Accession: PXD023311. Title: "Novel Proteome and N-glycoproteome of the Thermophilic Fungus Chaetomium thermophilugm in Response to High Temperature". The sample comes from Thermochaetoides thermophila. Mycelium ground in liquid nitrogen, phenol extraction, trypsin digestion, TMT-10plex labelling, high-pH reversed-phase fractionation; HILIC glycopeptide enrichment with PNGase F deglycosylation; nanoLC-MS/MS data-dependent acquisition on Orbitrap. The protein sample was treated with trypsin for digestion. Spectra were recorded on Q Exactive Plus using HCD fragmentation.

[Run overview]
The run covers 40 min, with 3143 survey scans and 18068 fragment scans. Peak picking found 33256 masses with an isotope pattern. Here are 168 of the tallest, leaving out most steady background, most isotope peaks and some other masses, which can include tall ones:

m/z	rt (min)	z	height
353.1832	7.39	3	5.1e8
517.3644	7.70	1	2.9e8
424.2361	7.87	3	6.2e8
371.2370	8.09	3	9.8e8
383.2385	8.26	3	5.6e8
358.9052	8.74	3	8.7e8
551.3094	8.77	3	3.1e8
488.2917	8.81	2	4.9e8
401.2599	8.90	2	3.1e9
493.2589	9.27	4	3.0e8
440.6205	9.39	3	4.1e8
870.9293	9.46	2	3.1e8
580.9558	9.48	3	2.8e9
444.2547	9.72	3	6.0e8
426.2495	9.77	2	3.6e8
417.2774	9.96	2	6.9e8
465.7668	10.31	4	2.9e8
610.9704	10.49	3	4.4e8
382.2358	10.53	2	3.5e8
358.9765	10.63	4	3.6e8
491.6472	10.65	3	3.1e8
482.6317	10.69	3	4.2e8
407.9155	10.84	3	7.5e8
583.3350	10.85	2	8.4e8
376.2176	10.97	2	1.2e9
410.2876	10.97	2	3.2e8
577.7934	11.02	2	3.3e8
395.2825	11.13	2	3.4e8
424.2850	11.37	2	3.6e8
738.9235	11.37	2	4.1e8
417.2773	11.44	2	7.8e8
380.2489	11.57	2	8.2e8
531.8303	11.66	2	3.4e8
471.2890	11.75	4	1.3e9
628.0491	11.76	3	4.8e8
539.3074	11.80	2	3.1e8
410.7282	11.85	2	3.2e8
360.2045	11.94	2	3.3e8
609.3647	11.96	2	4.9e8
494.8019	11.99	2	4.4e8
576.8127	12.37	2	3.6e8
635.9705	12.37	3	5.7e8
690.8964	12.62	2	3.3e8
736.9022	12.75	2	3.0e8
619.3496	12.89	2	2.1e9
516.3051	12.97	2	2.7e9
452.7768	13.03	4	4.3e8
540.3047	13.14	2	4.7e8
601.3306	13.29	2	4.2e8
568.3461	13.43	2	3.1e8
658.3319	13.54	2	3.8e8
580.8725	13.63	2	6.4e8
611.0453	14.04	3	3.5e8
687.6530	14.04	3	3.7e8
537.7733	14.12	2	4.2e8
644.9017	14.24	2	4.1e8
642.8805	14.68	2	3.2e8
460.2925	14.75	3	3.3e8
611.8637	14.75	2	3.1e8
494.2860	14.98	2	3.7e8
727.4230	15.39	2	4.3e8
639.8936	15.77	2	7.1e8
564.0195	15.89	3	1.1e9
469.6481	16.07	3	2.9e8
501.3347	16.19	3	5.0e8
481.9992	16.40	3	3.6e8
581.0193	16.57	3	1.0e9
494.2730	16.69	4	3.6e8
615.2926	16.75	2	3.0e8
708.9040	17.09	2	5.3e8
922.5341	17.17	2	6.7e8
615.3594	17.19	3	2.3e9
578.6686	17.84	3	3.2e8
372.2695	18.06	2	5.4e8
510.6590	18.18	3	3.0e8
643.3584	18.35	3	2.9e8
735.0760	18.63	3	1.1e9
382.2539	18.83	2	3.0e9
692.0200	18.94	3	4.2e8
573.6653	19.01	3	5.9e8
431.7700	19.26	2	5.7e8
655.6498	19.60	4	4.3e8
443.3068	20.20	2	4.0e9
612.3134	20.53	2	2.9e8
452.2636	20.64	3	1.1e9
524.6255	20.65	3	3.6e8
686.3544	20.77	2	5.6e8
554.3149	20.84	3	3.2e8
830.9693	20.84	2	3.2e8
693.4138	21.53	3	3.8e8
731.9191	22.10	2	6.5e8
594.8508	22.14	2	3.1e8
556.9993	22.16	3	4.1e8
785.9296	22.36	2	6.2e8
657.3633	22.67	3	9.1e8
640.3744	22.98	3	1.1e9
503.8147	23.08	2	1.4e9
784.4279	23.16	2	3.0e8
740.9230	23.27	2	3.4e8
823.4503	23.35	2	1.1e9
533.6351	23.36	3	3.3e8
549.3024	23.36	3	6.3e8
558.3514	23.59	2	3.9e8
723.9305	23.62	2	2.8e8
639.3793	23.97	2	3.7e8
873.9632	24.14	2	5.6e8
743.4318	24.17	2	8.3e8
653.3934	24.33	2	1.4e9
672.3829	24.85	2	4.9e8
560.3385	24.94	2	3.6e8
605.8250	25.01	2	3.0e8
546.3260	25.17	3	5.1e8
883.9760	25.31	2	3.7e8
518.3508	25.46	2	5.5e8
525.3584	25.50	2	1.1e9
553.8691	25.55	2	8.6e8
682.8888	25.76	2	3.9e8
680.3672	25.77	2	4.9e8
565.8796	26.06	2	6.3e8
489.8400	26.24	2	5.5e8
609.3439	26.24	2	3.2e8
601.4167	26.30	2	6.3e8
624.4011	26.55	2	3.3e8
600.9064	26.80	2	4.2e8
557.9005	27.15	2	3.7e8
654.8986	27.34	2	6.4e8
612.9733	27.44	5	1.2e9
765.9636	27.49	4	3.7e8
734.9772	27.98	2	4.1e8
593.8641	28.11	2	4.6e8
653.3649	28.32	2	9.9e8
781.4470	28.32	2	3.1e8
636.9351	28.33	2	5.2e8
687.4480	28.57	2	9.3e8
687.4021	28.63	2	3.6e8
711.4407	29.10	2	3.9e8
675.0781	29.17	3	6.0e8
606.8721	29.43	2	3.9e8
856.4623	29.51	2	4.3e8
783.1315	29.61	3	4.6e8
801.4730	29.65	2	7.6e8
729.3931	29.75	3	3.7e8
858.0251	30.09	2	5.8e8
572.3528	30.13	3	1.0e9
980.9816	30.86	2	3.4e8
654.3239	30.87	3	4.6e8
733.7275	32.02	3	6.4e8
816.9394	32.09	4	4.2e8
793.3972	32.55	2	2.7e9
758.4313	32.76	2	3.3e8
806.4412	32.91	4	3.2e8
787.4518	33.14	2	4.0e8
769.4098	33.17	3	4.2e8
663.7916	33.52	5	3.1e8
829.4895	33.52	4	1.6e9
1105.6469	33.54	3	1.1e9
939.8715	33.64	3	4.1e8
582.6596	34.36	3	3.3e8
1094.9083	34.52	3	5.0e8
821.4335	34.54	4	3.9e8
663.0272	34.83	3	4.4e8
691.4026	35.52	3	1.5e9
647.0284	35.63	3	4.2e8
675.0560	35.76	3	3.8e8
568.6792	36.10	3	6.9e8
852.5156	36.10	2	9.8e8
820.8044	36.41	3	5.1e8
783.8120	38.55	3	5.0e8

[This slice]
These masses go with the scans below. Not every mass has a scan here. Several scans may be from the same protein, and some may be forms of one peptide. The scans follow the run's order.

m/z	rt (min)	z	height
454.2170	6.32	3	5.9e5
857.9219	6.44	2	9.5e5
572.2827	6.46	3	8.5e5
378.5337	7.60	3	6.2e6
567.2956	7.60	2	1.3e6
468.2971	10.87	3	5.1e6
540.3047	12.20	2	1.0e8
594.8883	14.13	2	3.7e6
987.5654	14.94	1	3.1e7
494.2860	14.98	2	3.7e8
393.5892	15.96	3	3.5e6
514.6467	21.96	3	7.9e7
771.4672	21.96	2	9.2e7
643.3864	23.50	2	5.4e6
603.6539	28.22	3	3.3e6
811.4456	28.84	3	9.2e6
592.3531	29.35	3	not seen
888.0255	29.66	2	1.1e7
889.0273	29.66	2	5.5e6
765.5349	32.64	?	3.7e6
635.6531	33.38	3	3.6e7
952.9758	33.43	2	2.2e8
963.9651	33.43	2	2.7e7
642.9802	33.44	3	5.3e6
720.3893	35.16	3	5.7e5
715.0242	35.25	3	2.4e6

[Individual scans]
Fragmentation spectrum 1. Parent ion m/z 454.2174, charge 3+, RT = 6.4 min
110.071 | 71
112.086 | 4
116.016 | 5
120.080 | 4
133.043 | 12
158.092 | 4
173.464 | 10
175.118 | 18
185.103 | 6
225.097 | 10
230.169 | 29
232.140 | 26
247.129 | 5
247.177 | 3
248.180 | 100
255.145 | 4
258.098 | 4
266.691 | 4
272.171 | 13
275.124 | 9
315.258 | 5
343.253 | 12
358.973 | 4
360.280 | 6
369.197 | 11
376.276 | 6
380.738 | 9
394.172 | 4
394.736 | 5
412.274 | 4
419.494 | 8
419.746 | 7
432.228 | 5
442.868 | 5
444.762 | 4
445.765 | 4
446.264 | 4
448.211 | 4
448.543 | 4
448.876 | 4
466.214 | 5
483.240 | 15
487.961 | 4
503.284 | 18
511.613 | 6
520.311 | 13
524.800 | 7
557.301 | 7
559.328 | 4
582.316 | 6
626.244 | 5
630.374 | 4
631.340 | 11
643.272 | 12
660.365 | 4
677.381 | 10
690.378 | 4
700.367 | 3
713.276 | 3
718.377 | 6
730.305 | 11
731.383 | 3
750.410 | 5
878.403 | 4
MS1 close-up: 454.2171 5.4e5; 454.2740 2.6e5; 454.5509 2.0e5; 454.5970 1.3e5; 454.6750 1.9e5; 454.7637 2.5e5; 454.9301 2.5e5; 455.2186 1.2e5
Assigned peaks: H immonium = 110.071, R-NH3 immonium = 112.086, C(cam) immonium = 133.043, y1-NH3 = 158.092, y1 = 175.118, y3^2 = 185.103, tag ion = 230.169, y2 = 232.140, a1 = 315.258, b1 = 343.253, y3 = 369.197, prec-H2O^3 = 448.211, prec-NH3^3 = 448.543, prec-NH3^3 13C = 448.876, y4-NH3 = 466.214, y4 = 483.240, b2 = 503.284, y5-NH3 = 626.244, b3 = 631.340, y5 = 643.272, a4 = 690.378, b4-H2O = 700.367, y6-NH3 = 713.276, b4 = 718.377, y6 = 730.305, b5 = 878.403
Putative peptide: [TMT6plex]-IC[Carbamidomethyl]QSC[Carbamidomethyl]NHGR
Conf.: firm, 99%
Not ruled out: none close
Protein: Uncharacterized protein (CTHT_0034390, G0S669, Chaetomium thermophilum)

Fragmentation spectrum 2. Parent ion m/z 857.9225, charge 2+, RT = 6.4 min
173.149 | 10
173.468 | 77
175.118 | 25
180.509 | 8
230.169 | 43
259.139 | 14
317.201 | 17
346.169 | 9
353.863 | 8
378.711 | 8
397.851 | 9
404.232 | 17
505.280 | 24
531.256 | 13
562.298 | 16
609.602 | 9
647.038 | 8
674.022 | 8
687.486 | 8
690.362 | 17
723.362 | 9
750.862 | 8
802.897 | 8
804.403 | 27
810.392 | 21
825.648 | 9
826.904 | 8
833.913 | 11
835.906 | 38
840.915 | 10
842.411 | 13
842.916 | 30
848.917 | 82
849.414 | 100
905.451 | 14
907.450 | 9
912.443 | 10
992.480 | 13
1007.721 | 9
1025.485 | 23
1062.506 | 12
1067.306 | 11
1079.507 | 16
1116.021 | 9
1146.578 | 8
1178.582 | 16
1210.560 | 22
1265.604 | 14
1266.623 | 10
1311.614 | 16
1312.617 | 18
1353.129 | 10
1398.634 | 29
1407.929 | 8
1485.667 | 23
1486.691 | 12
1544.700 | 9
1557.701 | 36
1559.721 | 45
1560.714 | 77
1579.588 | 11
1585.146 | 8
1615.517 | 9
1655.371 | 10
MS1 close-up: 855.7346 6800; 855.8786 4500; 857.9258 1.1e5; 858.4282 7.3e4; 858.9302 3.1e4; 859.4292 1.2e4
Assigned peaks: y1 = 175.118, tag ion = 230.169, y2-NH3 = 259.139, b1 = 317.201, y3-NH3 = 346.169, b2 = 404.232, b3 = 505.280, b4 = 562.298, b5 = 690.362, y7 = 723.362, b6 = 804.403, y8 = 810.392, prec-H2O^2 = 848.917, prec-NH3^2 = 849.414, b7 = 905.451, b8 = 992.480, y10 = 1025.485, b9 = 1079.507, b10 = 1178.582, y12 = 1210.560, b11 = 1265.604, y13 = 1311.614, y13 13C = 1312.617, y14 = 1398.634
Putative peptide: [TMT6plex]-SSTGQNTSSVSSSTR
Conf.: firm, 99%
Not ruled out: none close
Protein: Uncharacterized protein (CTHT_0064360, G0SEN3, Chaetomium thermophilum)

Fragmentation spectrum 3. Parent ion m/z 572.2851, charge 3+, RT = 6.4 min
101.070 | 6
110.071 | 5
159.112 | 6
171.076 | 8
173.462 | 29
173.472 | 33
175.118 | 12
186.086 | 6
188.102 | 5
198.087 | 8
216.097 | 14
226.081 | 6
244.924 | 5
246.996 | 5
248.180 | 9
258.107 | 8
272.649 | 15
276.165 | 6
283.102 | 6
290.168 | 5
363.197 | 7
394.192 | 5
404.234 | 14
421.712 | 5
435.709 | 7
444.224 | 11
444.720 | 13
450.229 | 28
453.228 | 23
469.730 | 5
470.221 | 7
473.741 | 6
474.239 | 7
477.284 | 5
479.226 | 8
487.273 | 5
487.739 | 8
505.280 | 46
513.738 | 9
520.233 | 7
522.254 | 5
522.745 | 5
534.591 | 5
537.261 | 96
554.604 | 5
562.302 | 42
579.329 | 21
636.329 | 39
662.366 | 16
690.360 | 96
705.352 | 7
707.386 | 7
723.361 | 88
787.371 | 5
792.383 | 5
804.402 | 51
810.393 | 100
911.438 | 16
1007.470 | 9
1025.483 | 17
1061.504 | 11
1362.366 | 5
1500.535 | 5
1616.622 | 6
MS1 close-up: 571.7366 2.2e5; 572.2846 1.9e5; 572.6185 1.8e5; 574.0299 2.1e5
Same neutral mass as scan 2, at another charge and at about the same time. Shared peaks include that scan's b3, b4, b5, b6, y1, y7, y8 and y10.
Assigned peaks: Q immonium = 101.070, y1 = 175.118, GQ internal = 186.086, NT-CO internal = 188.102, NT-H2O internal = 198.087, NT internal = 216.097, y2 = 276.165, y3 = 363.197, b2 = 404.234, y4 = 450.229, a3 = 477.284, b3-H2O = 487.273, b3 = 505.280, y5-NH3 = 520.233, y5 = 537.261, b4 = 562.302, y6 = 636.329, a5 = 662.366, b5 = 690.360, y7-H2O = 705.352, y7 = 723.361, b6-NH3 = 787.371, y8-H2O = 792.383, b6 = 804.402, y8 = 810.393, y9 = 911.438, y10-H2O = 1007.470, y10 = 1025.483, b9-H2O = 1061.504
Putative peptide: [TMT6plex]-SSTGQNTSSVSSSTR
Conf.: firm, 99%
Not ruled out: none close
Protein: Uncharacterized protein (CTHT_0064360, G0SEN3, Chaetomium thermophilum)

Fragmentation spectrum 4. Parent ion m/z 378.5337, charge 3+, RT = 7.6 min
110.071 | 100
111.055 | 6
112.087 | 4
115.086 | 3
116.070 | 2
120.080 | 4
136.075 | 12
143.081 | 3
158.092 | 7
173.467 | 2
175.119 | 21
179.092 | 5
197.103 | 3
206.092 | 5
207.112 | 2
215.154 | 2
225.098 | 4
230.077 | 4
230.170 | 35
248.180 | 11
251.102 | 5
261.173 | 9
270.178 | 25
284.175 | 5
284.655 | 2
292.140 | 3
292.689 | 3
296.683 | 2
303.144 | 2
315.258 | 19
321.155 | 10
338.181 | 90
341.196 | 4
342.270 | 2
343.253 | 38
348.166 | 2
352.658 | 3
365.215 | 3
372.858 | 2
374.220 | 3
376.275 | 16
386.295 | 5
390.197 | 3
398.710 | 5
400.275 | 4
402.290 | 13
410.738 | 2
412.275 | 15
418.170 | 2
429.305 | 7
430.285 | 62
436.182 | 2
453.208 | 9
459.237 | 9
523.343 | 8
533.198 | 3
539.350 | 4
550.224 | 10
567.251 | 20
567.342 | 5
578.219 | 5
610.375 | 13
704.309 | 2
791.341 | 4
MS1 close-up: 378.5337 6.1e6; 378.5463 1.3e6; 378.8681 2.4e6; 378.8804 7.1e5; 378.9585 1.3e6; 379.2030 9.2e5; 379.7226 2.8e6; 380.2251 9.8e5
Assigned peaks: H immonium = 110.071, R-NH3 immonium = 112.087, Y immonium = 136.075, y1-NH3 = 158.092, y1 = 175.119, SH-CO internal = 197.103, SH internal = 225.098, ND internal = 230.077, tag ion = 230.170, b3^2 = 284.175, a1 = 315.258, y2-NH3 = 321.155, y2 = 338.181, b4^2 = 341.196, b1 = 343.253, y5^2 = 352.658, prec-NH3^3 = 372.858, b5-NH3^2 = 390.197, b5^2 = 398.710, a2 = 402.290, b2-H2O = 412.275, b2 = 430.285, y3-NH3 = 436.182, y3 = 453.208, a3 = 539.350, y4-NH3 = 550.224, y4 = 567.251, b3 = 567.342, y5 = 704.309, y6 = 791.341
Putative peptide: [TMT6plex]-ISHNDYR
Conf.: firm, 99%
Not ruled out: none close
Protein: Nucleoporin NUP120 (NUP120, G0S0E7, Chaetomium thermophilum)

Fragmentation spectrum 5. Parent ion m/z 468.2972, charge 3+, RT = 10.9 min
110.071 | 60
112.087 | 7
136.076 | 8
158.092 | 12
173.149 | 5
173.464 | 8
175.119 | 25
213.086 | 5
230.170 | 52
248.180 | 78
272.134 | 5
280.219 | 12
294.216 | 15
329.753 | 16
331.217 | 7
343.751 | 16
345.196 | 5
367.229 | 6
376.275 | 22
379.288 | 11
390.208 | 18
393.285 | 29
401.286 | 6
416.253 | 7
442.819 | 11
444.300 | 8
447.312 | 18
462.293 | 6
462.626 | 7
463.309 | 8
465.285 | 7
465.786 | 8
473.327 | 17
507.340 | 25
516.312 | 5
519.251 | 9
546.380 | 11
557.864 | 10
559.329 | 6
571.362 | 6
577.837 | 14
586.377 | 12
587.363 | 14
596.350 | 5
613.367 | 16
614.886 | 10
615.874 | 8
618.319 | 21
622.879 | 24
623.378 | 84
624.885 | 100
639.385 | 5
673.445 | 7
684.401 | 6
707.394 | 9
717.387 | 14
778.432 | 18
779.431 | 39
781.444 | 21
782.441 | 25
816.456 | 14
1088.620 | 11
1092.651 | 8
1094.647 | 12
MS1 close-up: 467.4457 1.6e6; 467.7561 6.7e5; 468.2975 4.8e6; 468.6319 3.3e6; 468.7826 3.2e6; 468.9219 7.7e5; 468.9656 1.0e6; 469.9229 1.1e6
Assigned peaks: R-NH3 immonium = 112.087, y1-NH3 = 158.092, y1 = 175.119, tag ion = 230.170, y3-NH3 = 272.134, b1^2 = 294.216, b2^2 = 343.751, y4 = 390.208, b3^2 = 393.285, b4^2 = 442.819, prec-H2O^3 = 462.293, prec-NH3^3 = 462.626, b5^2 = 507.340, y5 = 519.251, b6^2 = 557.864, b7^2 = 586.377, b8^2 = 614.886, y6 = 618.319, y7 = 717.387, y8 = 816.456
Putative peptide: [TMT6plex]-K[TMT6plex]VVVETGGR
Conf.: firm, 99%
Not ruled out: none close
Protein: Mediator of RNA polymerase II transcription subunit 10 (MED10, G0S431, Chaetomium thermophilum)

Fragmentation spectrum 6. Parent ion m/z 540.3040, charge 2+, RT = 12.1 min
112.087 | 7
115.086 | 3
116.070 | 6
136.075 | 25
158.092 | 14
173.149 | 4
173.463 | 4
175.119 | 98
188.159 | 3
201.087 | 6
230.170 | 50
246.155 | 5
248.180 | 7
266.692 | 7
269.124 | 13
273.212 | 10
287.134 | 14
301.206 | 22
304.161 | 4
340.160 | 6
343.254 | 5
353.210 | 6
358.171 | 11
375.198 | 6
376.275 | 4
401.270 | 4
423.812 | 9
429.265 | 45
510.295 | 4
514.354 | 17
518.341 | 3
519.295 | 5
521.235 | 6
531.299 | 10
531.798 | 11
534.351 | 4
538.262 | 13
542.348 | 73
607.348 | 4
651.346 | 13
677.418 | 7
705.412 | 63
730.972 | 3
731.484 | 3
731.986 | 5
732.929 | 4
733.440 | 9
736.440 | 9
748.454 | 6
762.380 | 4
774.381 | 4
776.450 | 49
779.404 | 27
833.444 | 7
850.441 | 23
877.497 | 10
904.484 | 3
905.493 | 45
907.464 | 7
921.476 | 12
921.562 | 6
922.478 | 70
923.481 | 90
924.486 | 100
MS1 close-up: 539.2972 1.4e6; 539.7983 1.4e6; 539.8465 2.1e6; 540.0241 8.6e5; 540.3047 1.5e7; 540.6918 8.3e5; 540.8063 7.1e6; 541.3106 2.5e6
Assigned peaks: R-NH3 immonium = 112.087, Y immonium = 136.075, y1-NH3 = 158.092, y1 = 175.119, AE internal = 201.087, tag ion = 230.170, a1 = 273.212, y2-NH3 = 287.134, b1 = 301.206, y2 = 304.161, y3-NH3 = 358.171, y3 = 375.198, a2 = 401.270, b2 = 429.265, a3 = 514.354, y4-NH3 = 521.235, prec-H2O^2 = 531.299, prec-H2O^2 13C = 531.798, y4 = 538.262, b3 = 542.348, y5 = 651.346, a4 = 677.418, b4 = 705.412, a5 = 748.454, y6-NH3 = 762.380, b5 = 776.450, y6 = 779.404, a6 = 877.497, b6 = 905.493
Putative peptide: [TMT6plex]-AQIYAER
Conf.: firm, 99%
Not ruled out: none close
Protein: Uncharacterized protein (CTHT_0034390, G0S669, Chaetomium thermophilum)

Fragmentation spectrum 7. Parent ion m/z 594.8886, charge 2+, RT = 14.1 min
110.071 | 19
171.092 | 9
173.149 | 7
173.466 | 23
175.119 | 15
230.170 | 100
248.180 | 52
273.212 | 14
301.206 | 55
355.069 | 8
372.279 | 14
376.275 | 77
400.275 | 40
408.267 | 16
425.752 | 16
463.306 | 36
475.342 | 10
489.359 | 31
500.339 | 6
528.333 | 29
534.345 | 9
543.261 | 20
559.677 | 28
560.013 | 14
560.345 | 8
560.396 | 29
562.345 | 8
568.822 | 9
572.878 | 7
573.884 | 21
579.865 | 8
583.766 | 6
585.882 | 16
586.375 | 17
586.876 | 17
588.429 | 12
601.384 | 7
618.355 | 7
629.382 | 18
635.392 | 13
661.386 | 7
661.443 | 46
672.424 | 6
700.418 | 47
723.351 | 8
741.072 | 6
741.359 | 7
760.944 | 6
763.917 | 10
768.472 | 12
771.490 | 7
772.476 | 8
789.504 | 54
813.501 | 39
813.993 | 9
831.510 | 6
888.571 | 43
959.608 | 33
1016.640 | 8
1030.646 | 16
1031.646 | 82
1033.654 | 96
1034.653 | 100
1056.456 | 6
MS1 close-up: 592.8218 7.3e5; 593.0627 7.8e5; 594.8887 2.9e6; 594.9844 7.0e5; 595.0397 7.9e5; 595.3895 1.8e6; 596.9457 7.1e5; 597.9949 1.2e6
Assigned peaks: tag ion = 230.170, a1 = 273.212, b1 = 301.206, a2 = 372.279, y1 = 376.275, b2 = 400.275, y2 = 489.359, a3 = 500.339, b3 = 528.333, y3 = 560.396, prec-H2O^2 = 585.882, prec-NH3^2 = 586.375, prec-NH3^2 13C = 586.876, a4 = 601.384, b4 = 629.382, y4 = 661.443, a5 = 672.424, b5 = 700.418, y5-H2O = 771.490, y5-NH3 = 772.476, y5 = 789.504, b6 = 813.501, y6 = 888.571
Putative peptide: [TMT6plex]-AVQTAIK[TMT6plex]
Conf.: firm, 99%
Not ruled out: none close
Protein: PUM-HD domain-containing protein (CTHT_0010150, G0S0I6, Chaetomium thermophilum)

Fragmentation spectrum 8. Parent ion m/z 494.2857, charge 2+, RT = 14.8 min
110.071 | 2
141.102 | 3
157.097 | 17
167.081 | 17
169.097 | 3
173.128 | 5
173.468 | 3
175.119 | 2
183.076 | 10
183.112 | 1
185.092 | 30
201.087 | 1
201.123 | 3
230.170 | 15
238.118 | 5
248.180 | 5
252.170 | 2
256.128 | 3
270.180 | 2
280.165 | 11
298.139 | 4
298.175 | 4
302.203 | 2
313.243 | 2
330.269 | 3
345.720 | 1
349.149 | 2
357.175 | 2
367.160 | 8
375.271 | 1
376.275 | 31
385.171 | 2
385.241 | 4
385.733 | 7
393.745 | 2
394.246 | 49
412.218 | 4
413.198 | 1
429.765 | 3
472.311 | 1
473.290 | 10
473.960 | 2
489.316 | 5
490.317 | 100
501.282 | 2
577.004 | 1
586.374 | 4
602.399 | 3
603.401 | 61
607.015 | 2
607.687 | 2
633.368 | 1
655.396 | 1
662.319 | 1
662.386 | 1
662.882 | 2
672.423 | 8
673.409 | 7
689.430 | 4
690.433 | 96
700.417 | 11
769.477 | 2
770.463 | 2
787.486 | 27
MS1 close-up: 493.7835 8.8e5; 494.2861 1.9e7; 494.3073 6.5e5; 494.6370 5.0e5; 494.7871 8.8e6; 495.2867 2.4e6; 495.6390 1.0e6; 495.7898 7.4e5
Assigned peaks: AP-CO internal = 141.102, PS-CO internal = 157.097, PS-H2O internal = 167.081, AP internal = 169.097, SL-CO internal = 173.128, b2-H2O = 183.076, SL-H2O internal = 183.112, PS internal = 185.092, b2 = 201.087, SL internal = 201.123, tag ion = 230.170, APS-H2O internal = 238.118, APS internal = 256.128, PSL-H2O internal = 280.165, b3 = 298.139, PSL internal = 298.175, y4^2 = 345.720, a4 = 357.175, b4-H2O = 367.160, y1 = 376.275, b4 = 385.171, y5-H2O^2 = 385.241, y5-NH3^2 = 385.733, y5^2 = 394.246, PSLN internal = 412.218, y6^2 = 429.765, y2-NH3 = 473.290, y2 = 490.317, y3-NH3 = 586.374, y3 = 603.401, y4-H2O = 672.423, y4-NH3 = 673.409, y4 = 690.433, y5-H2O = 769.477, y5-NH3 = 770.463, y5 = 787.486
Putative peptide: [Acetyl]-SAPSLNK[TMT6plex]
Conf.: firm, 99%
Not ruled out: none close
Protein: 40S ribosomal protein S7 (CTHT_0021240, G0S8C4, Chaetomium thermophilum)

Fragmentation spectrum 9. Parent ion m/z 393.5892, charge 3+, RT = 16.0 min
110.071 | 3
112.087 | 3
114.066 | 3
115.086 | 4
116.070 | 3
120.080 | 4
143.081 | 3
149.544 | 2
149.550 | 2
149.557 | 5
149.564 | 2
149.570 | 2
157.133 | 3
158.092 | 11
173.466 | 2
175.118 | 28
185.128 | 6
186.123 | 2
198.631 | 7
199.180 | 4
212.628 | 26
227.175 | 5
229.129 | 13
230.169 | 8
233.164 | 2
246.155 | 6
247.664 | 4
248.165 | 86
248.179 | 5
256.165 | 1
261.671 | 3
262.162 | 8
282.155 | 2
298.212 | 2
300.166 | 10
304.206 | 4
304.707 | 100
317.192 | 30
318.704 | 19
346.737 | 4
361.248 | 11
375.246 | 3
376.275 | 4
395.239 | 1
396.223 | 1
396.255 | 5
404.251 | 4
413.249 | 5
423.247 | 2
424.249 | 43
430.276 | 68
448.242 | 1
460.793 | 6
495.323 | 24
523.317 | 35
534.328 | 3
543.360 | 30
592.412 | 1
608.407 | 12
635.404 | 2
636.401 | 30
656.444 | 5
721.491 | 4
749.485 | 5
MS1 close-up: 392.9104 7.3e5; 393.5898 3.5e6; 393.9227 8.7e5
Assigned peaks: H immonium = 110.071, R-NH3 immonium = 112.087, AA-CO internal = 115.086, AA internal = 143.081, LA-CO internal = 157.133, y1-NH3 = 158.092, y1 = 175.118, LA internal = 185.128, LI-CO internal = 199.180, b1^2 = 212.628, LI internal = 227.175, y2-NH3 = 229.129, tag ion = 230.169, y2 = 246.155, LAA internal = 256.165, b2^2 = 262.162, ILA internal = 298.212, y3-NH3 = 300.166, y3 = 317.192, b3^2 = 318.704, b4^2 = 375.246, a1 = 396.255, y4-NH3 = 413.249, b1 = 424.249, y4 = 430.276, a2 = 495.323, b2 = 523.317, y5 = 543.360, a3 = 608.407, b3 = 636.401, y6 = 656.444, a4 = 721.491, b4 = 749.485
Putative peptide: [TMT6plex]-H[Carbamidomethyl]VLILAAR
Conf.: good, 90%
Not ruled out: none close
Protein: 40S ribosomal protein S7 (CTHT_0021240, G0S8C4, Chaetomium thermophilum)

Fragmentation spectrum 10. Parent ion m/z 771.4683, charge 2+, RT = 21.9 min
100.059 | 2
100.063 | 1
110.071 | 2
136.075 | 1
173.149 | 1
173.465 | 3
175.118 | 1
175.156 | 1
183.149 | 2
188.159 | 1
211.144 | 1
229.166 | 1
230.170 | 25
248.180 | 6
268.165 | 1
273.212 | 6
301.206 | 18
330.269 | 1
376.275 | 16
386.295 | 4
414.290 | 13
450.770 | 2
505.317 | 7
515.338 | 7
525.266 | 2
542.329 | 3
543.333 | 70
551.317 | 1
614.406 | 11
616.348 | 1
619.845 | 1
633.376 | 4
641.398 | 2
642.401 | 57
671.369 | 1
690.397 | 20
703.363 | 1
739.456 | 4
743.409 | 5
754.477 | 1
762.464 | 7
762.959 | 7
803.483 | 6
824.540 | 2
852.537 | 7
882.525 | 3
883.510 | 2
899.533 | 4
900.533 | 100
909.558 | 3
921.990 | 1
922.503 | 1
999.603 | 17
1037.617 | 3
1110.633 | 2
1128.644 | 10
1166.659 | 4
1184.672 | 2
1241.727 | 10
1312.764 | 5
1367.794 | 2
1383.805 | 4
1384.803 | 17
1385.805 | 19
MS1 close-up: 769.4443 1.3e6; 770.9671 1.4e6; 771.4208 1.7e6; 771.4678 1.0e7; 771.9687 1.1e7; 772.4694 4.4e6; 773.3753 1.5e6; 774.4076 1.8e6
Assigned peaks: PI-CO internal = 183.149, PI internal = 211.144, tag ion = 230.170, PIG internal = 268.165, a1 = 273.212, b1 = 301.206, y1 = 376.275, a2 = 386.295, b2 = 414.290, y6^2 = 450.770, y2 = 505.317, a3 = 515.338, PIGQE internal = 525.266, b3 = 543.333, a4 = 614.406, y3-NH3 = 616.348, y3 = 633.376, b4 = 642.401, y4 = 690.397, b5 = 739.456, prec-H2O^2 = 762.464, prec-NH3^2 = 762.959, y5 = 803.483, a6 = 824.540, b6 = 852.537, y6-H2O = 882.525, y6-NH3 = 883.510, y6 = 900.533, b7 = 909.558, y7 = 999.603, b8 = 1037.617, y8-H2O = 1110.633, y8 = 1128.644, b9 = 1166.659, y9 = 1241.727
Putative peptide: [TMT6plex]-ALEVPIGQEK[TMT6plex]
Conf.: firm, 99%
Not ruled out: none close
Protein: Hydrolase-like protein (CTHT_0049390, G0SB94, Chaetomium thermophilum)

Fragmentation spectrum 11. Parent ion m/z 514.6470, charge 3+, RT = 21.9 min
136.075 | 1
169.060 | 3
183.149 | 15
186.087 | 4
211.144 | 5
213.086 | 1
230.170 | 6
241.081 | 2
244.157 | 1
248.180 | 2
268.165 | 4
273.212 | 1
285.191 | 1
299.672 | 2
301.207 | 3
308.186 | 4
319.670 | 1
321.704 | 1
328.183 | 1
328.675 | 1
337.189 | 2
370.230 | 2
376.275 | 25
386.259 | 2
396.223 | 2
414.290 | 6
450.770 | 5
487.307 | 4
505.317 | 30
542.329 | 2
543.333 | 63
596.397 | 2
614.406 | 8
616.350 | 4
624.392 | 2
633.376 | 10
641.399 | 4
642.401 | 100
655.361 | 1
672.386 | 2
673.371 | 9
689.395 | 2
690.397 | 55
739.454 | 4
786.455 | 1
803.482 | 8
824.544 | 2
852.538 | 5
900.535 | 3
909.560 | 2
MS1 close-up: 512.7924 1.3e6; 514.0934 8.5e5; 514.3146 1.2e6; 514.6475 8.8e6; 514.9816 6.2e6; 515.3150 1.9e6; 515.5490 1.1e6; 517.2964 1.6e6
Same neutral mass as scan 10, at another charge and at about the same time. Shared peaks include scan 10's b7, y1, y2, y3, y4, y5, y6 and y6^2.
Assigned peaks: PI-CO internal = 183.149, GQ internal = 186.087, PI internal = 211.144, tag ion = 230.170, y2-H2O^2 = 244.157, PIG internal = 268.165, a1 = 273.212, b1 = 301.207, y3-H2O^2 = 308.186, y4-NH3^2 = 337.189, y1 = 376.275, PIGQ internal = 396.223, b2 = 414.290, y6^2 = 450.770, y2-H2O = 487.307, y2 = 505.317, b3 = 543.333, a4 = 614.406, y3-NH3 = 616.350, b4-H2O = 624.392, y3 = 633.376, b4 = 642.401, y4-H2O = 672.386, y4-NH3 = 673.371, y4 = 690.397, b5 = 739.454, y5-NH3 = 786.455, y5 = 803.482, a6 = 824.544, b6 = 852.538, y6 = 900.535, b7 = 909.560
Putative peptide: [TMT6plex]-ALEVPIGQEK[TMT6plex]
Conf.: firm, 99%
Not ruled out: none close
Protein: Hydrolase-like protein (CTHT_0049390, G0SB94, Chaetomium thermophilum)

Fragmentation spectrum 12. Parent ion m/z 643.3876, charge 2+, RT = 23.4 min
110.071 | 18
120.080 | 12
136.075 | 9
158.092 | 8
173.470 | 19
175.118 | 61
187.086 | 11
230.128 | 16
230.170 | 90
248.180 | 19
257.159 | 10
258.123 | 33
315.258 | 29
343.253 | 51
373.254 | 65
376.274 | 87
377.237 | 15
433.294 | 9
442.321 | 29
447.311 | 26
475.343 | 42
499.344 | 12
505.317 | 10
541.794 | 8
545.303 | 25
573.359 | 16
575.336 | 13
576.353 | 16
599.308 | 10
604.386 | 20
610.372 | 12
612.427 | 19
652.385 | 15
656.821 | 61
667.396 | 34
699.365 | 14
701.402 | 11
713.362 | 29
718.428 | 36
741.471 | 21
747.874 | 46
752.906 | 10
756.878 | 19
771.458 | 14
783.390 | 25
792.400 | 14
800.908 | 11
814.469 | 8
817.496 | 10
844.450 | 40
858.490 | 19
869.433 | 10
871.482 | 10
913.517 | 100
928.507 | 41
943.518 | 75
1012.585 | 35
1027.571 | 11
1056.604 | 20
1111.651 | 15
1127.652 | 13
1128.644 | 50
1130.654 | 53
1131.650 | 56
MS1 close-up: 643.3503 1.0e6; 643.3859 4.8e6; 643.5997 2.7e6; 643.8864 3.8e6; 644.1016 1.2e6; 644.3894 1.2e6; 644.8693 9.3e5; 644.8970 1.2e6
Assigned peaks: y1-NH3 = 158.092, y1 = 175.118, tag ion = 230.170, y2-NH3 = 257.159, a1 = 315.258, b1 = 343.253, y3 = 373.254, b2 = 442.321, b3 = 499.344, y5 = 545.303, b4 = 612.427, b5 = 741.471, y8 = 844.450, b7 = 913.517, y9 = 943.518, b8 = 1012.585, b9 = 1111.651
Putative peptide: [TMT6plex]-IVGLEGDVVR
Conf.: firm, 99%
Not ruled out: none close
Protein: Mitochondrial inner membrane protease subunit 2 (CTHT_0032750, G0S598, Chaetomium thermophilum)

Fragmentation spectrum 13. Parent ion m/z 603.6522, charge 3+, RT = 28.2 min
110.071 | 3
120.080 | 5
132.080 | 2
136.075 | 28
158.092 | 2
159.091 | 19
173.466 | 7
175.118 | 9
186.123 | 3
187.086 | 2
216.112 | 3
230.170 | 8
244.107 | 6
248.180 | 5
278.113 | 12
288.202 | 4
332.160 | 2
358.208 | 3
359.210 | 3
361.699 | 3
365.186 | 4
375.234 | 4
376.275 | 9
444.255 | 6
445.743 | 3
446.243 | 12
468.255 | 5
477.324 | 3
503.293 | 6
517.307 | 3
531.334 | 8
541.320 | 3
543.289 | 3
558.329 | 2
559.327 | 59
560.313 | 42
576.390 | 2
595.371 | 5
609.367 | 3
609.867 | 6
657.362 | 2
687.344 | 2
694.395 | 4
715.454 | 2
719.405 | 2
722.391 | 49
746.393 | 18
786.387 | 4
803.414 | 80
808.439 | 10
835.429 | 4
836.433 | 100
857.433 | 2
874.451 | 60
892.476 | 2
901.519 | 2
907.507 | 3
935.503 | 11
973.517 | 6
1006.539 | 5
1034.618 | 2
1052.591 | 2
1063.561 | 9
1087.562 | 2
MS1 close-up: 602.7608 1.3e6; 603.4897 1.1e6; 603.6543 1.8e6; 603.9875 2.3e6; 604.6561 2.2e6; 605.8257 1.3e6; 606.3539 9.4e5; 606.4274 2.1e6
Assigned peaks: Y immonium = 136.075, y1-NH3 = 158.092, W immonium = 159.091, y1 = 175.118, GW-CO internal = 216.112, tag ion = 230.170, GW internal = 244.107, YN internal = 278.113, y2 = 288.202, y3-NH3 = 358.208, b1 = 359.210, y6-NH3^2 = 365.186, y3 = 375.234, b2 = 446.243, y4 = 503.293, a3 = 531.334, b3-H2O = 541.320, y5-NH3 = 543.289, b3 = 559.327, y5 = 560.313, a4 = 694.395, b4 = 722.391, y6 = 746.393, y7-NH3 = 786.387, y7 = 803.414, a5 = 808.439, b5 = 836.433, y8 = 874.451, a6 = 907.507, b6 = 935.503, y9 = 973.517, b7 = 1006.539, b8 = 1063.561, y10 = 1087.562
Putative peptide: [TMT6plex]-ESIYNVAGWGQSLR
Conf.: firm, 99%
Not ruled out: none close
Protein: Nucleoporin NUP120 (NUP120, G0S0E7, Chaetomium thermophilum)

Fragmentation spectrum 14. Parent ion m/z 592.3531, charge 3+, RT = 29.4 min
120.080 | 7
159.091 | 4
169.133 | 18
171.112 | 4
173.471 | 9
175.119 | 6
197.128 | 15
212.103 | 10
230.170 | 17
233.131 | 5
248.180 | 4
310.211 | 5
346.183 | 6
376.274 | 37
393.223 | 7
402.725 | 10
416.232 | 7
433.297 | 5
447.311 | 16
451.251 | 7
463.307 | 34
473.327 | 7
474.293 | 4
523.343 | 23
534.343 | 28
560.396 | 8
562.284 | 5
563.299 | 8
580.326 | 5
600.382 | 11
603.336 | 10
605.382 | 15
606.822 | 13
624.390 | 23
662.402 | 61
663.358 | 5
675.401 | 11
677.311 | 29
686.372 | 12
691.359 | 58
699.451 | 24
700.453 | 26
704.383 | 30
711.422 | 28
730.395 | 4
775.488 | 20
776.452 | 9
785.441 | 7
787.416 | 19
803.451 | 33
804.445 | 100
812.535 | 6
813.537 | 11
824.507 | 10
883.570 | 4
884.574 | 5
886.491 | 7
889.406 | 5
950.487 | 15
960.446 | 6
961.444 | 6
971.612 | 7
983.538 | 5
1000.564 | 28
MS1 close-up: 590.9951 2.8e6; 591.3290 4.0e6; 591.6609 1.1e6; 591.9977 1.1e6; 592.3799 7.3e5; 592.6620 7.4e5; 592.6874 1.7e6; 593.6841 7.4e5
Assigned peaks: F immonium = 120.080, PV-CO internal = 169.133, IG internal = 171.112, PV internal = 197.128, tag ion = 230.170, LPV internal = 310.211, y1 = 376.274, b2 = 416.232, y2 = 463.307, y3 = 534.343, b3 = 563.299, y4 = 605.382, y5 = 662.402, b4 = 691.359, y6 = 775.488, a5 = 776.452, b5-NH3 = 787.416, b5 = 804.445, y8 = 971.612, b7-NH3 = 983.538, b7 = 1000.564
Putative peptide: [TMT6plex]-ADFQLPVIGAASK[TMT6plex]
Conf.: firm, 99%
Not ruled out: none close
Protein: Hydrolase-like protein (CTHT_0049390, G0SB94, Chaetomium thermophilum)
Probable co-eluting peptide: [TMT6plex]-SMNDPNAIVNLVVR [z=3] - y1 = 175.119, b3 = 562.284, y5 = 600.382, b4 = 677.311, y6 = 699.451, y7 = 812.535, y8 = 883.570

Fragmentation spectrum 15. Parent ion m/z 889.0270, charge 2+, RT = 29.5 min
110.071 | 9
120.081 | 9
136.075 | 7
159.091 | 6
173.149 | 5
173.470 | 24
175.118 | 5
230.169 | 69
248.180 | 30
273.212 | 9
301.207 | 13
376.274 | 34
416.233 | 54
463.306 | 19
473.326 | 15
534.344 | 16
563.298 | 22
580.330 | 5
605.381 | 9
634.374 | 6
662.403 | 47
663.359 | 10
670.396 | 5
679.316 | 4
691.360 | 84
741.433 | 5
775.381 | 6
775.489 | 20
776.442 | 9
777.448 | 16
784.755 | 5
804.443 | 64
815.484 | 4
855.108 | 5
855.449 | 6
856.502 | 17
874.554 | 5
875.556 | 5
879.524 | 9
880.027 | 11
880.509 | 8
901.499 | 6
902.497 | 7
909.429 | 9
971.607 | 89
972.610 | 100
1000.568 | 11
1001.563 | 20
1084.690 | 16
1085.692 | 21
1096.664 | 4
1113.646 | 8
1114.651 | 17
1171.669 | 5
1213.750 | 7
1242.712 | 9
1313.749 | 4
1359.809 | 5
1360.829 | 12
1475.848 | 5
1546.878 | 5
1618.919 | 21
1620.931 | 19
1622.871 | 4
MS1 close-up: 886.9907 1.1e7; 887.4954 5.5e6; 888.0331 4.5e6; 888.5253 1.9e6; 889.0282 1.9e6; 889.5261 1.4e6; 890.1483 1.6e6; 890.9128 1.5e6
Assigned peaks: F immonium = 120.081, tag ion = 230.169, a1 = 273.212, b1 = 301.207, y1 = 376.274, b2 = 416.233, y2 = 463.306, y3 = 534.344, b3 = 563.298, y4 = 605.381, y5 = 662.403, b4 = 691.360, y6 = 775.489, b5 = 804.443, y7 = 874.554, y7 13C = 875.556, b6 = 901.499, b6 13C = 902.497, y8 = 971.607, y8 13C = 972.610, b7 = 1000.568, b7 13C = 1001.563, y9 = 1084.690, y9 13C = 1085.692, b8 = 1113.646, b8 13C = 1114.651, y11 = 1359.809
Putative peptide: [TMT6plex]-ADFQLPVIGAASK[TMT6plex] picked at isotope +2
Conf.: firm, 99%
Not ruled out: none close
Protein: Hydrolase-like protein (CTHT_0049390, G0SB94, Chaetomium thermophilum)

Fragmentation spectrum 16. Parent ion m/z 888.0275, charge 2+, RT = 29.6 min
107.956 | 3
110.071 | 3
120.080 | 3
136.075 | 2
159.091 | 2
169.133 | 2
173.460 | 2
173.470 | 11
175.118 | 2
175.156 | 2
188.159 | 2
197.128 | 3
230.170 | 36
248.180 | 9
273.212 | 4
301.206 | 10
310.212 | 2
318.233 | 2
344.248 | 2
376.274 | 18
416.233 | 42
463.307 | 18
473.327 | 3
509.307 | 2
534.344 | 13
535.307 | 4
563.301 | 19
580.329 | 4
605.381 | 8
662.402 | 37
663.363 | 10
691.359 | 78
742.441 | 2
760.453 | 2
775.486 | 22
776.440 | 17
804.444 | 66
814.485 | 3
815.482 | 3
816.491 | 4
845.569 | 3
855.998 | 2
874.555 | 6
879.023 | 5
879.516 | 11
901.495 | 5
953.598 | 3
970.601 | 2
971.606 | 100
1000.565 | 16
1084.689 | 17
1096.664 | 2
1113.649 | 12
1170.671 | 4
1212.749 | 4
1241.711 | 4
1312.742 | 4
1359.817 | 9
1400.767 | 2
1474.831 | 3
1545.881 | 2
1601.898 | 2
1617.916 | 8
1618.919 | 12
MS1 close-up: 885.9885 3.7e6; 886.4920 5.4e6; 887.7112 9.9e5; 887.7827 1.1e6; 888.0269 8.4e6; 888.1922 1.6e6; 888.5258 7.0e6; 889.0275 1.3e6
Same neutral mass as scan 14, at another charge and at about the same time. Shared peaks include that scan's b7, y1, y2, y3, y4, y5, y6 and y8.
Assigned peaks: F immonium = 120.080, PV-CO internal = 169.133, PV internal = 197.128, tag ion = 230.170, a1 = 273.212, b1 = 301.206, LPV internal = 310.212, y1 = 376.274, b2 = 416.233, y2 = 463.307, PVIGAA internal = 509.307, y3 = 534.344, a3 = 535.307, b3 = 563.301, y4 = 605.381, y5 = 662.402, a4 = 663.363, b4 = 691.359, y6 = 775.486, b5 = 804.444, y7 = 874.555, prec-H2O^2 = 879.023, prec-NH3^2 = 879.516, b6 = 901.495, y8-H2O = 953.598, y8 = 971.606, b7 = 1000.565, y9 = 1084.689, b8 = 1113.649, b9 = 1170.671, y10 = 1212.749, b10 = 1241.711, b11 = 1312.742, y11 = 1359.817, y12 = 1474.831
Putative peptide: [TMT6plex]-ADFQLPVIGAASK[TMT6plex]
Conf.: firm, 99%
Not ruled out: none close
Protein: Hydrolase-like protein (CTHT_0049390, G0SB94, Chaetomium thermophilum)

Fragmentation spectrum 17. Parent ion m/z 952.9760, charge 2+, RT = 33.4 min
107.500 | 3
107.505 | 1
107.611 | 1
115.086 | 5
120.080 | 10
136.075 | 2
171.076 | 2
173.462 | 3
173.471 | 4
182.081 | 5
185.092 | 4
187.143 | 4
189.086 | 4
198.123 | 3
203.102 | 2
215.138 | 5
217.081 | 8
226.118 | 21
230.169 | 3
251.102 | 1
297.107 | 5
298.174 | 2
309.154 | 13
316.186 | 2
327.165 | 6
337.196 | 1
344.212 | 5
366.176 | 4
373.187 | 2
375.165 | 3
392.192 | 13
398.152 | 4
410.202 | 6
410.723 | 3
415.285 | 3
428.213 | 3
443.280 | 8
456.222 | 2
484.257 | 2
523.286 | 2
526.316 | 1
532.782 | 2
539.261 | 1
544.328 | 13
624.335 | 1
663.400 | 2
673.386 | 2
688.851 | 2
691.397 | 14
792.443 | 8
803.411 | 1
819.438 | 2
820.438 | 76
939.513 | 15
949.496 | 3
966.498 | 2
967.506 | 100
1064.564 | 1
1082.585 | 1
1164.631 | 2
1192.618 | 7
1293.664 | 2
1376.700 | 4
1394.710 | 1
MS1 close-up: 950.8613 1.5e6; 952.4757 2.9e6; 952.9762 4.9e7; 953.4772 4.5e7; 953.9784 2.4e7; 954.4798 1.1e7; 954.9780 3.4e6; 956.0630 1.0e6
Assigned peaks: F immonium = 120.080, Y immonium = 136.075, y1 = 182.081, TT-H2O internal = 185.092, TI-CO internal = 187.143, TD-CO internal = 189.086, PQ-CO internal = 198.123, TT internal = 203.102, TI internal = 215.138, TD internal = 217.081, PQ internal = 226.118, tag ion = 230.169, y2 = 297.107, TTI-H2O internal = 298.174, PQT-H2O internal = 309.154, TTI internal = 316.186, PQT internal = 327.165, b1 = 344.212, FPQ internal = 373.187, y3 = 398.152, a2 = 415.285, PQTT internal = 428.213, b2 = 443.280, b3-H2O = 526.316, b3 = 544.328, a4 = 663.400, b4-H2O = 673.386, b4 = 691.397, a5 = 792.443, b5-NH3 = 803.411, b5 = 820.438, a6 = 939.513, b6-H2O = 949.496, b6 = 967.506, b7 = 1064.564, b8 = 1192.618, b9 = 1293.664, b10-H2O = 1376.700, b10 = 1394.710
Putative peptide: [TMT6plex]-NVTFEFPQTTITDY
Conf.: firm, 99%
Not ruled out: none close
Protein: 40S ribosomal protein S7 (CTHT_0021240, G0S8C4, Chaetomium thermophilum)

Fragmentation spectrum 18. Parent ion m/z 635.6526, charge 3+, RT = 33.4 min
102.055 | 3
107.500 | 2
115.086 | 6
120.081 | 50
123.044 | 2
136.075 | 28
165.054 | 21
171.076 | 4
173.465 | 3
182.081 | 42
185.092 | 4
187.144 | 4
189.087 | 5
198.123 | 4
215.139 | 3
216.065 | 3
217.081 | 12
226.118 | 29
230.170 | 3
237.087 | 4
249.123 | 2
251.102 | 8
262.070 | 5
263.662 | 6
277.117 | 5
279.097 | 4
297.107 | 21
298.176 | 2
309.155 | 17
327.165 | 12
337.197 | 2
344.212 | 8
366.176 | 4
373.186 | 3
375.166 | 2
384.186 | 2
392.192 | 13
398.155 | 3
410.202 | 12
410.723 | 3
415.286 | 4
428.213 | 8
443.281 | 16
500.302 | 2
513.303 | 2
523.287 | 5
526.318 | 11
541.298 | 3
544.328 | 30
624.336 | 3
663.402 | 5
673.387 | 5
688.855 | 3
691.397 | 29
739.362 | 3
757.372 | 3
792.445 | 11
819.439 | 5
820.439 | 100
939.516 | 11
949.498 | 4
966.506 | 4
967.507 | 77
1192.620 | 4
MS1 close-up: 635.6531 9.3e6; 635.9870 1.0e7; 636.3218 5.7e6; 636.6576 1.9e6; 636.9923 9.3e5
The same neutral mass as scan 17, at another charge and at about the same time. Recurring here: that scan's b3, b4, b5, b6, b8, y1, y2 and y3.
Assigned peaks: E immonium = 102.055, F immonium = 120.081, Y immonium = 136.075, y1 = 182.081, TI-CO internal = 187.144, TD-CO internal = 189.087, PQ-CO internal = 198.123, TI internal = 215.139, TD internal = 217.081, PQ internal = 226.118, tag ion = 230.170, TF internal = 249.123, FE internal = 277.117, y2-H2O = 279.097, y2 = 297.107, PQT-H2O internal = 309.155, PQT internal = 327.165, b1 = 344.212, FPQ internal = 373.186, y3 = 398.155, a2 = 415.286, PQTT internal = 428.213, b2 = 443.281, b3-H2O = 526.318, PQTTI internal = 541.298, b3 = 544.328, a4 = 663.402, b4-H2O = 673.387, b4 = 691.397, a5 = 792.445, b5 = 820.439, a6 = 939.516, b6-H2O = 949.498, b6 = 967.507, b8 = 1192.620
Putative peptide: [TMT6plex]-NVTFEFPQTTITDY
Conf.: firm, 99%
Not ruled out: none close
Protein: 40S ribosomal protein S7 (CTHT_0021240, G0S8C4, Chaetomium thermophilum)

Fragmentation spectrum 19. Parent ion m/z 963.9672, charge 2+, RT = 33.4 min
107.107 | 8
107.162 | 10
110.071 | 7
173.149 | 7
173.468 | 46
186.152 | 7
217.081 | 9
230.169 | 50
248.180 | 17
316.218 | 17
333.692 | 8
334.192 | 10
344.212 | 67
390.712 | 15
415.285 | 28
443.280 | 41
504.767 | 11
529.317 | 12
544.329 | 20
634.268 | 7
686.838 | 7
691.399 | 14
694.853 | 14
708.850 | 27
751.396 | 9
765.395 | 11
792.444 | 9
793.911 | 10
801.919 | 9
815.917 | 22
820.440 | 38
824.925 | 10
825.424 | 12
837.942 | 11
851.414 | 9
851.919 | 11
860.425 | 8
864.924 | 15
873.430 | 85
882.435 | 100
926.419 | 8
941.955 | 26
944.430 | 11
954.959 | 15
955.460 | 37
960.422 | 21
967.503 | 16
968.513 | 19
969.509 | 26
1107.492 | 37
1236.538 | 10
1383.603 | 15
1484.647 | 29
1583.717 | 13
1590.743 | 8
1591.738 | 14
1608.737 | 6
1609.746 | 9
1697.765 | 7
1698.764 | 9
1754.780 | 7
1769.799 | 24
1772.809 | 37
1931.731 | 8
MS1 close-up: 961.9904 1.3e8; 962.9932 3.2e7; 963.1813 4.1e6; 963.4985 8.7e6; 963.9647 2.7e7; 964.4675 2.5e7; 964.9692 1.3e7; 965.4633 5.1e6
Compared with scan 17, the neutral mass is about 21.98 Da heavier. The peaks in common include that scan's b1, b2, b3, b4, b5 and b6.
Assigned peaks: tag ion = 230.169, a1 = 316.218, b1 = 344.212, a2 = 415.285, b2 = 443.280, b3 = 544.329, y5 = 634.268, b4 = 691.399, a5 = 792.444, b5 = 820.440, prec-H2O^2 = 954.959, prec-NH3^2 = 955.460, y8 = 960.422, b6 = 967.503, y9 = 1107.492, y10 = 1236.538, y11 = 1383.603, y12 = 1484.647, y13 = 1583.717
Putative peptide: [TMT6plex]-NVTFEFPQTTITDY with a sodium ion in place of a proton (+21.982 Da); the site is not settled
Conf.: good, 90%
Not ruled out: none close
Protein: 40S ribosomal protein S7 (CTHT_0021240, G0S8C4, Chaetomium thermophilum)

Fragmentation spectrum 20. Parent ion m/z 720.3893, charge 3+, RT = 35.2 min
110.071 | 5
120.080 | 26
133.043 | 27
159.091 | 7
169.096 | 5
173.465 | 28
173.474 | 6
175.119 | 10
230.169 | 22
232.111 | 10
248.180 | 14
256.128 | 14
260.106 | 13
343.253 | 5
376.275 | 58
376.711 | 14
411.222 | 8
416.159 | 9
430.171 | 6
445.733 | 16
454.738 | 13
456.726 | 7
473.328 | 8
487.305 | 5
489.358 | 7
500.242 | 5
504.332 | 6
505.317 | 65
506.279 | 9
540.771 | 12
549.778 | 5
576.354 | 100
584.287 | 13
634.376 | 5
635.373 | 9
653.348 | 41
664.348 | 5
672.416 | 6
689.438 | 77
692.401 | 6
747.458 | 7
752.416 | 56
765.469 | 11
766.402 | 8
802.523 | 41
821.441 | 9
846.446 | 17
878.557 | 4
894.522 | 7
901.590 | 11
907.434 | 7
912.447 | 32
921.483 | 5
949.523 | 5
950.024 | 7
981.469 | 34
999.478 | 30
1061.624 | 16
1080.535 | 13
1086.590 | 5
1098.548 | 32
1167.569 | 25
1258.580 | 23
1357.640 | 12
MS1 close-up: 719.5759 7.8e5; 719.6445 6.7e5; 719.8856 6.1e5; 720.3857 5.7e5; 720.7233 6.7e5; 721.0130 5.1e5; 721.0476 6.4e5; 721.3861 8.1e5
Assigned peaks: F immonium = 120.080, C(cam) immonium = 133.043, tag ion = 230.169, VC[Carbamidomethyl]-CO internal = 232.111, VC[Carbamidomethyl] internal = 260.106, y1 = 376.275, y2-H2O = 487.305, y2 = 505.317, b2 = 506.279, y3 = 576.354, b3 = 653.348, y4-NH3 = 672.416, y4 = 689.438, b4 = 752.416, y5 = 802.523, y6 = 901.590, b5 = 912.447, b6-H2O = 981.469, b6 = 999.478, y7 = 1061.624, b7-H2O = 1080.535, b7 = 1098.548, b8 = 1258.580, b9 = 1357.640
Putative peptide: [TMT6plex]-EFFVC[Carbamidomethyl]SVC[Carbamidomethyl]VILAEK[TMT6plex]
Conf.: firm, 99%
Not ruled out: none close
Protein: Uncharacterized protein (CTHT_0012170, G0S132, Chaetomium thermophilum)

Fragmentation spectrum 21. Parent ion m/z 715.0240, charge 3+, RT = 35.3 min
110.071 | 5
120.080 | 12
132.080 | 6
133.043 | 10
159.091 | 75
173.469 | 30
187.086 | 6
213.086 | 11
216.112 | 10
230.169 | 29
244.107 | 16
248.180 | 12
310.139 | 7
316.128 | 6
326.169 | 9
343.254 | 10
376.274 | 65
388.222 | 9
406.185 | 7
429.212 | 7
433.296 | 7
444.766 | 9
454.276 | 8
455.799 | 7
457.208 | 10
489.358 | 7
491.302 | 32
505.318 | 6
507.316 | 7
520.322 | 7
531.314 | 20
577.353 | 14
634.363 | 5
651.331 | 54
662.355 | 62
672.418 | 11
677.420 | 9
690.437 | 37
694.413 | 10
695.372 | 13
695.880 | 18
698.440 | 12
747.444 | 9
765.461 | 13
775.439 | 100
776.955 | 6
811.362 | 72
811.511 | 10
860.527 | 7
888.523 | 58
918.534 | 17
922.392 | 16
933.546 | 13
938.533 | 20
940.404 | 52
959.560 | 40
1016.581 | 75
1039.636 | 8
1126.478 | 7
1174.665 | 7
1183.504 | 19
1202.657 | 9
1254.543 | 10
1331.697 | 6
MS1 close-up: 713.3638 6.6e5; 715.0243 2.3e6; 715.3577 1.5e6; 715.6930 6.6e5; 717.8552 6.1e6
Assigned peaks: C(cam) immonium = 133.043, W immonium = 159.091, GW-CO internal = 216.112, tag ion = 230.169, GW internal = 244.107, WE internal = 316.128, y3^2 = 326.169, b1 = 343.254, y1 = 376.274, y4^2 = 406.185, y2 = 491.302, b3 = 531.314, a4 = 634.363, y3 = 651.331, b4 = 662.355, a5 = 747.444, b5 = 775.439, y4 = 811.362, a6 = 860.527, b6 = 888.523, y5-H2O = 922.392, y5 = 940.404, b7 = 959.560, b8 = 1016.581, y6 = 1126.478, a9 = 1174.665, y7 = 1183.504, b9 = 1202.657, y8 = 1254.543, b10 = 1331.697
Putative peptide: [TMT6plex]-LGMMLLAGWEC[Carbamidomethyl]C[Carbamidomethyl]DK[TMT6plex] picked at isotope +1
Conf.: firm, 99%
Not ruled out: none close
Protein: Hydrolase-like protein (CTHT_0049390, G0SB94, Chaetomium thermophilum)

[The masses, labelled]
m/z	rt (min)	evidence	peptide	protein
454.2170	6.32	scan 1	[TMT6plex]-IC[Carbamidomethyl]QSC[Carbamidomethyl]NHGR	Uncharacterized protein (G0S669)
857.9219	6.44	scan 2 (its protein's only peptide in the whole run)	[TMT6plex]-SSTGQNTSSVSSSTR	Uncharacterized protein (G0SEN3) (rests on one peptide)
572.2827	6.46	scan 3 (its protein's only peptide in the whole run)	[TMT6plex]-SSTGQNTSSVSSSTR	Uncharacterized protein (G0SEN3) (rests on one peptide)
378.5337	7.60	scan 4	[TMT6plex]-ISHNDYR	NUP120
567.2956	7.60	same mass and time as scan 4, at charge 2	[TMT6plex]-ISHNDYR	NUP120
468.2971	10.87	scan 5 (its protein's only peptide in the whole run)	[TMT6plex]-K[TMT6plex]VVVETGGR	MED10 (rests on one peptide)
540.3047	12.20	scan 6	[TMT6plex]-AQIYAER	Uncharacterized protein (G0S669)
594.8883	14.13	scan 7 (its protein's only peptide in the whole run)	[TMT6plex]-AVQTAIK[TMT6plex]	PUM-HD domain-containing protein (G0S0I6) (rests on one peptide)
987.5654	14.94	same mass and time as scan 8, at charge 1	[Acetyl]-SAPSLNK[TMT6plex]	40S ribosomal protein S7 (G0S8C4)
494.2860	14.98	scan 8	[Acetyl]-SAPSLNK[TMT6plex]	40S ribosomal protein S7 (G0S8C4)
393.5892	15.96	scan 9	[TMT6plex]-H[Carbamidomethyl]VLILAAR	40S ribosomal protein S7 (G0S8C4)
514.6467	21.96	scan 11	[TMT6plex]-ALEVPIGQEK[TMT6plex]	Hydrolase-like protein (G0SB94)
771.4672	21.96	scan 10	[TMT6plex]-ALEVPIGQEK[TMT6plex]	Hydrolase-like protein (G0SB94)
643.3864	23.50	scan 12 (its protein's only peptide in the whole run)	[TMT6plex]-IVGLEGDVVR	Mitochondrial inner membrane protease subunit 2 (G0S598) (rests on one peptide)
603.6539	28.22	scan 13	[TMT6plex]-ESIYNVAGWGQSLR	NUP120
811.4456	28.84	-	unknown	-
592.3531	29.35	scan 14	[TMT6plex]-ADFQLPVIGAASK[TMT6plex]	Hydrolase-like protein (G0SB94)
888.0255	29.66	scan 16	[TMT6plex]-ADFQLPVIGAASK[TMT6plex]	Hydrolase-like protein (G0SB94)
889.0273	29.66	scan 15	[TMT6plex]-ADFQLPVIGAASK[TMT6plex] picked at isotope +2	Hydrolase-like protein (G0SB94)
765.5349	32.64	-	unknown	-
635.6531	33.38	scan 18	[TMT6plex]-NVTFEFPQTTITDY	40S ribosomal protein S7 (G0S8C4)
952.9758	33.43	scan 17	[TMT6plex]-NVTFEFPQTTITDY	40S ribosomal protein S7 (G0S8C4)
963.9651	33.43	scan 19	[TMT6plex]-NVTFEFPQTTITDY plus a sodium ion in place of a proton (+21.982 Da), site not determined	40S ribosomal protein S7 (G0S8C4)
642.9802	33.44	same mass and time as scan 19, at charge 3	[TMT6plex]-NVTFEFPQTTITDY with a sodium ion in place of a proton (+21.982 Da); the site is not settled	40S ribosomal protein S7 (G0S8C4)
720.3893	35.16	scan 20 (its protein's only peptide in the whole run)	[TMT6plex]-EFFVC[Carbamidomethyl]SVC[Carbamidomethyl]VILAEK[TMT6plex]	Uncharacterized protein (G0S132) (rests on one peptide)
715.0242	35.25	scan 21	[TMT6plex]-LGMMLLAGWEC[Carbamidomethyl]C[Carbamidomethyl]DK[TMT6plex] picked at isotope +1	Hydrolase-like protein (G0SB94)

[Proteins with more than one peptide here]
- Scans 1 and 6: 2 peptides of Uncharacterized protein (CTHT_0034390, G0S669, Chaetomium thermophilum). These scans cover residues 72-78 and 221-229 of its 318 residues.
- Scans 4 and 13: 2 peptides of Nucleoporin NUP120 (NUP120, G0S0E7, Chaetomium thermophilum). These scans cover residues 224-237 and 1058-1064 of its 1262 residues.
- Scans 8, 9, 17, 18 and 19: 3 peptides of 40S ribosomal protein S7 (CTHT_0021240, G0S8C4, Chaetomium thermophilum). These scans cover residues 2-8, 95-102 and 190-203 of its 203 residues.
- Scans 10, 11, 14, 15, 16 and 21: 3 peptides of Hydrolase-like protein (CTHT_0049390, G0SB94, Chaetomium thermophilum). These scans cover residues 400-413, 482-494 and 696-705 of its 897 residues.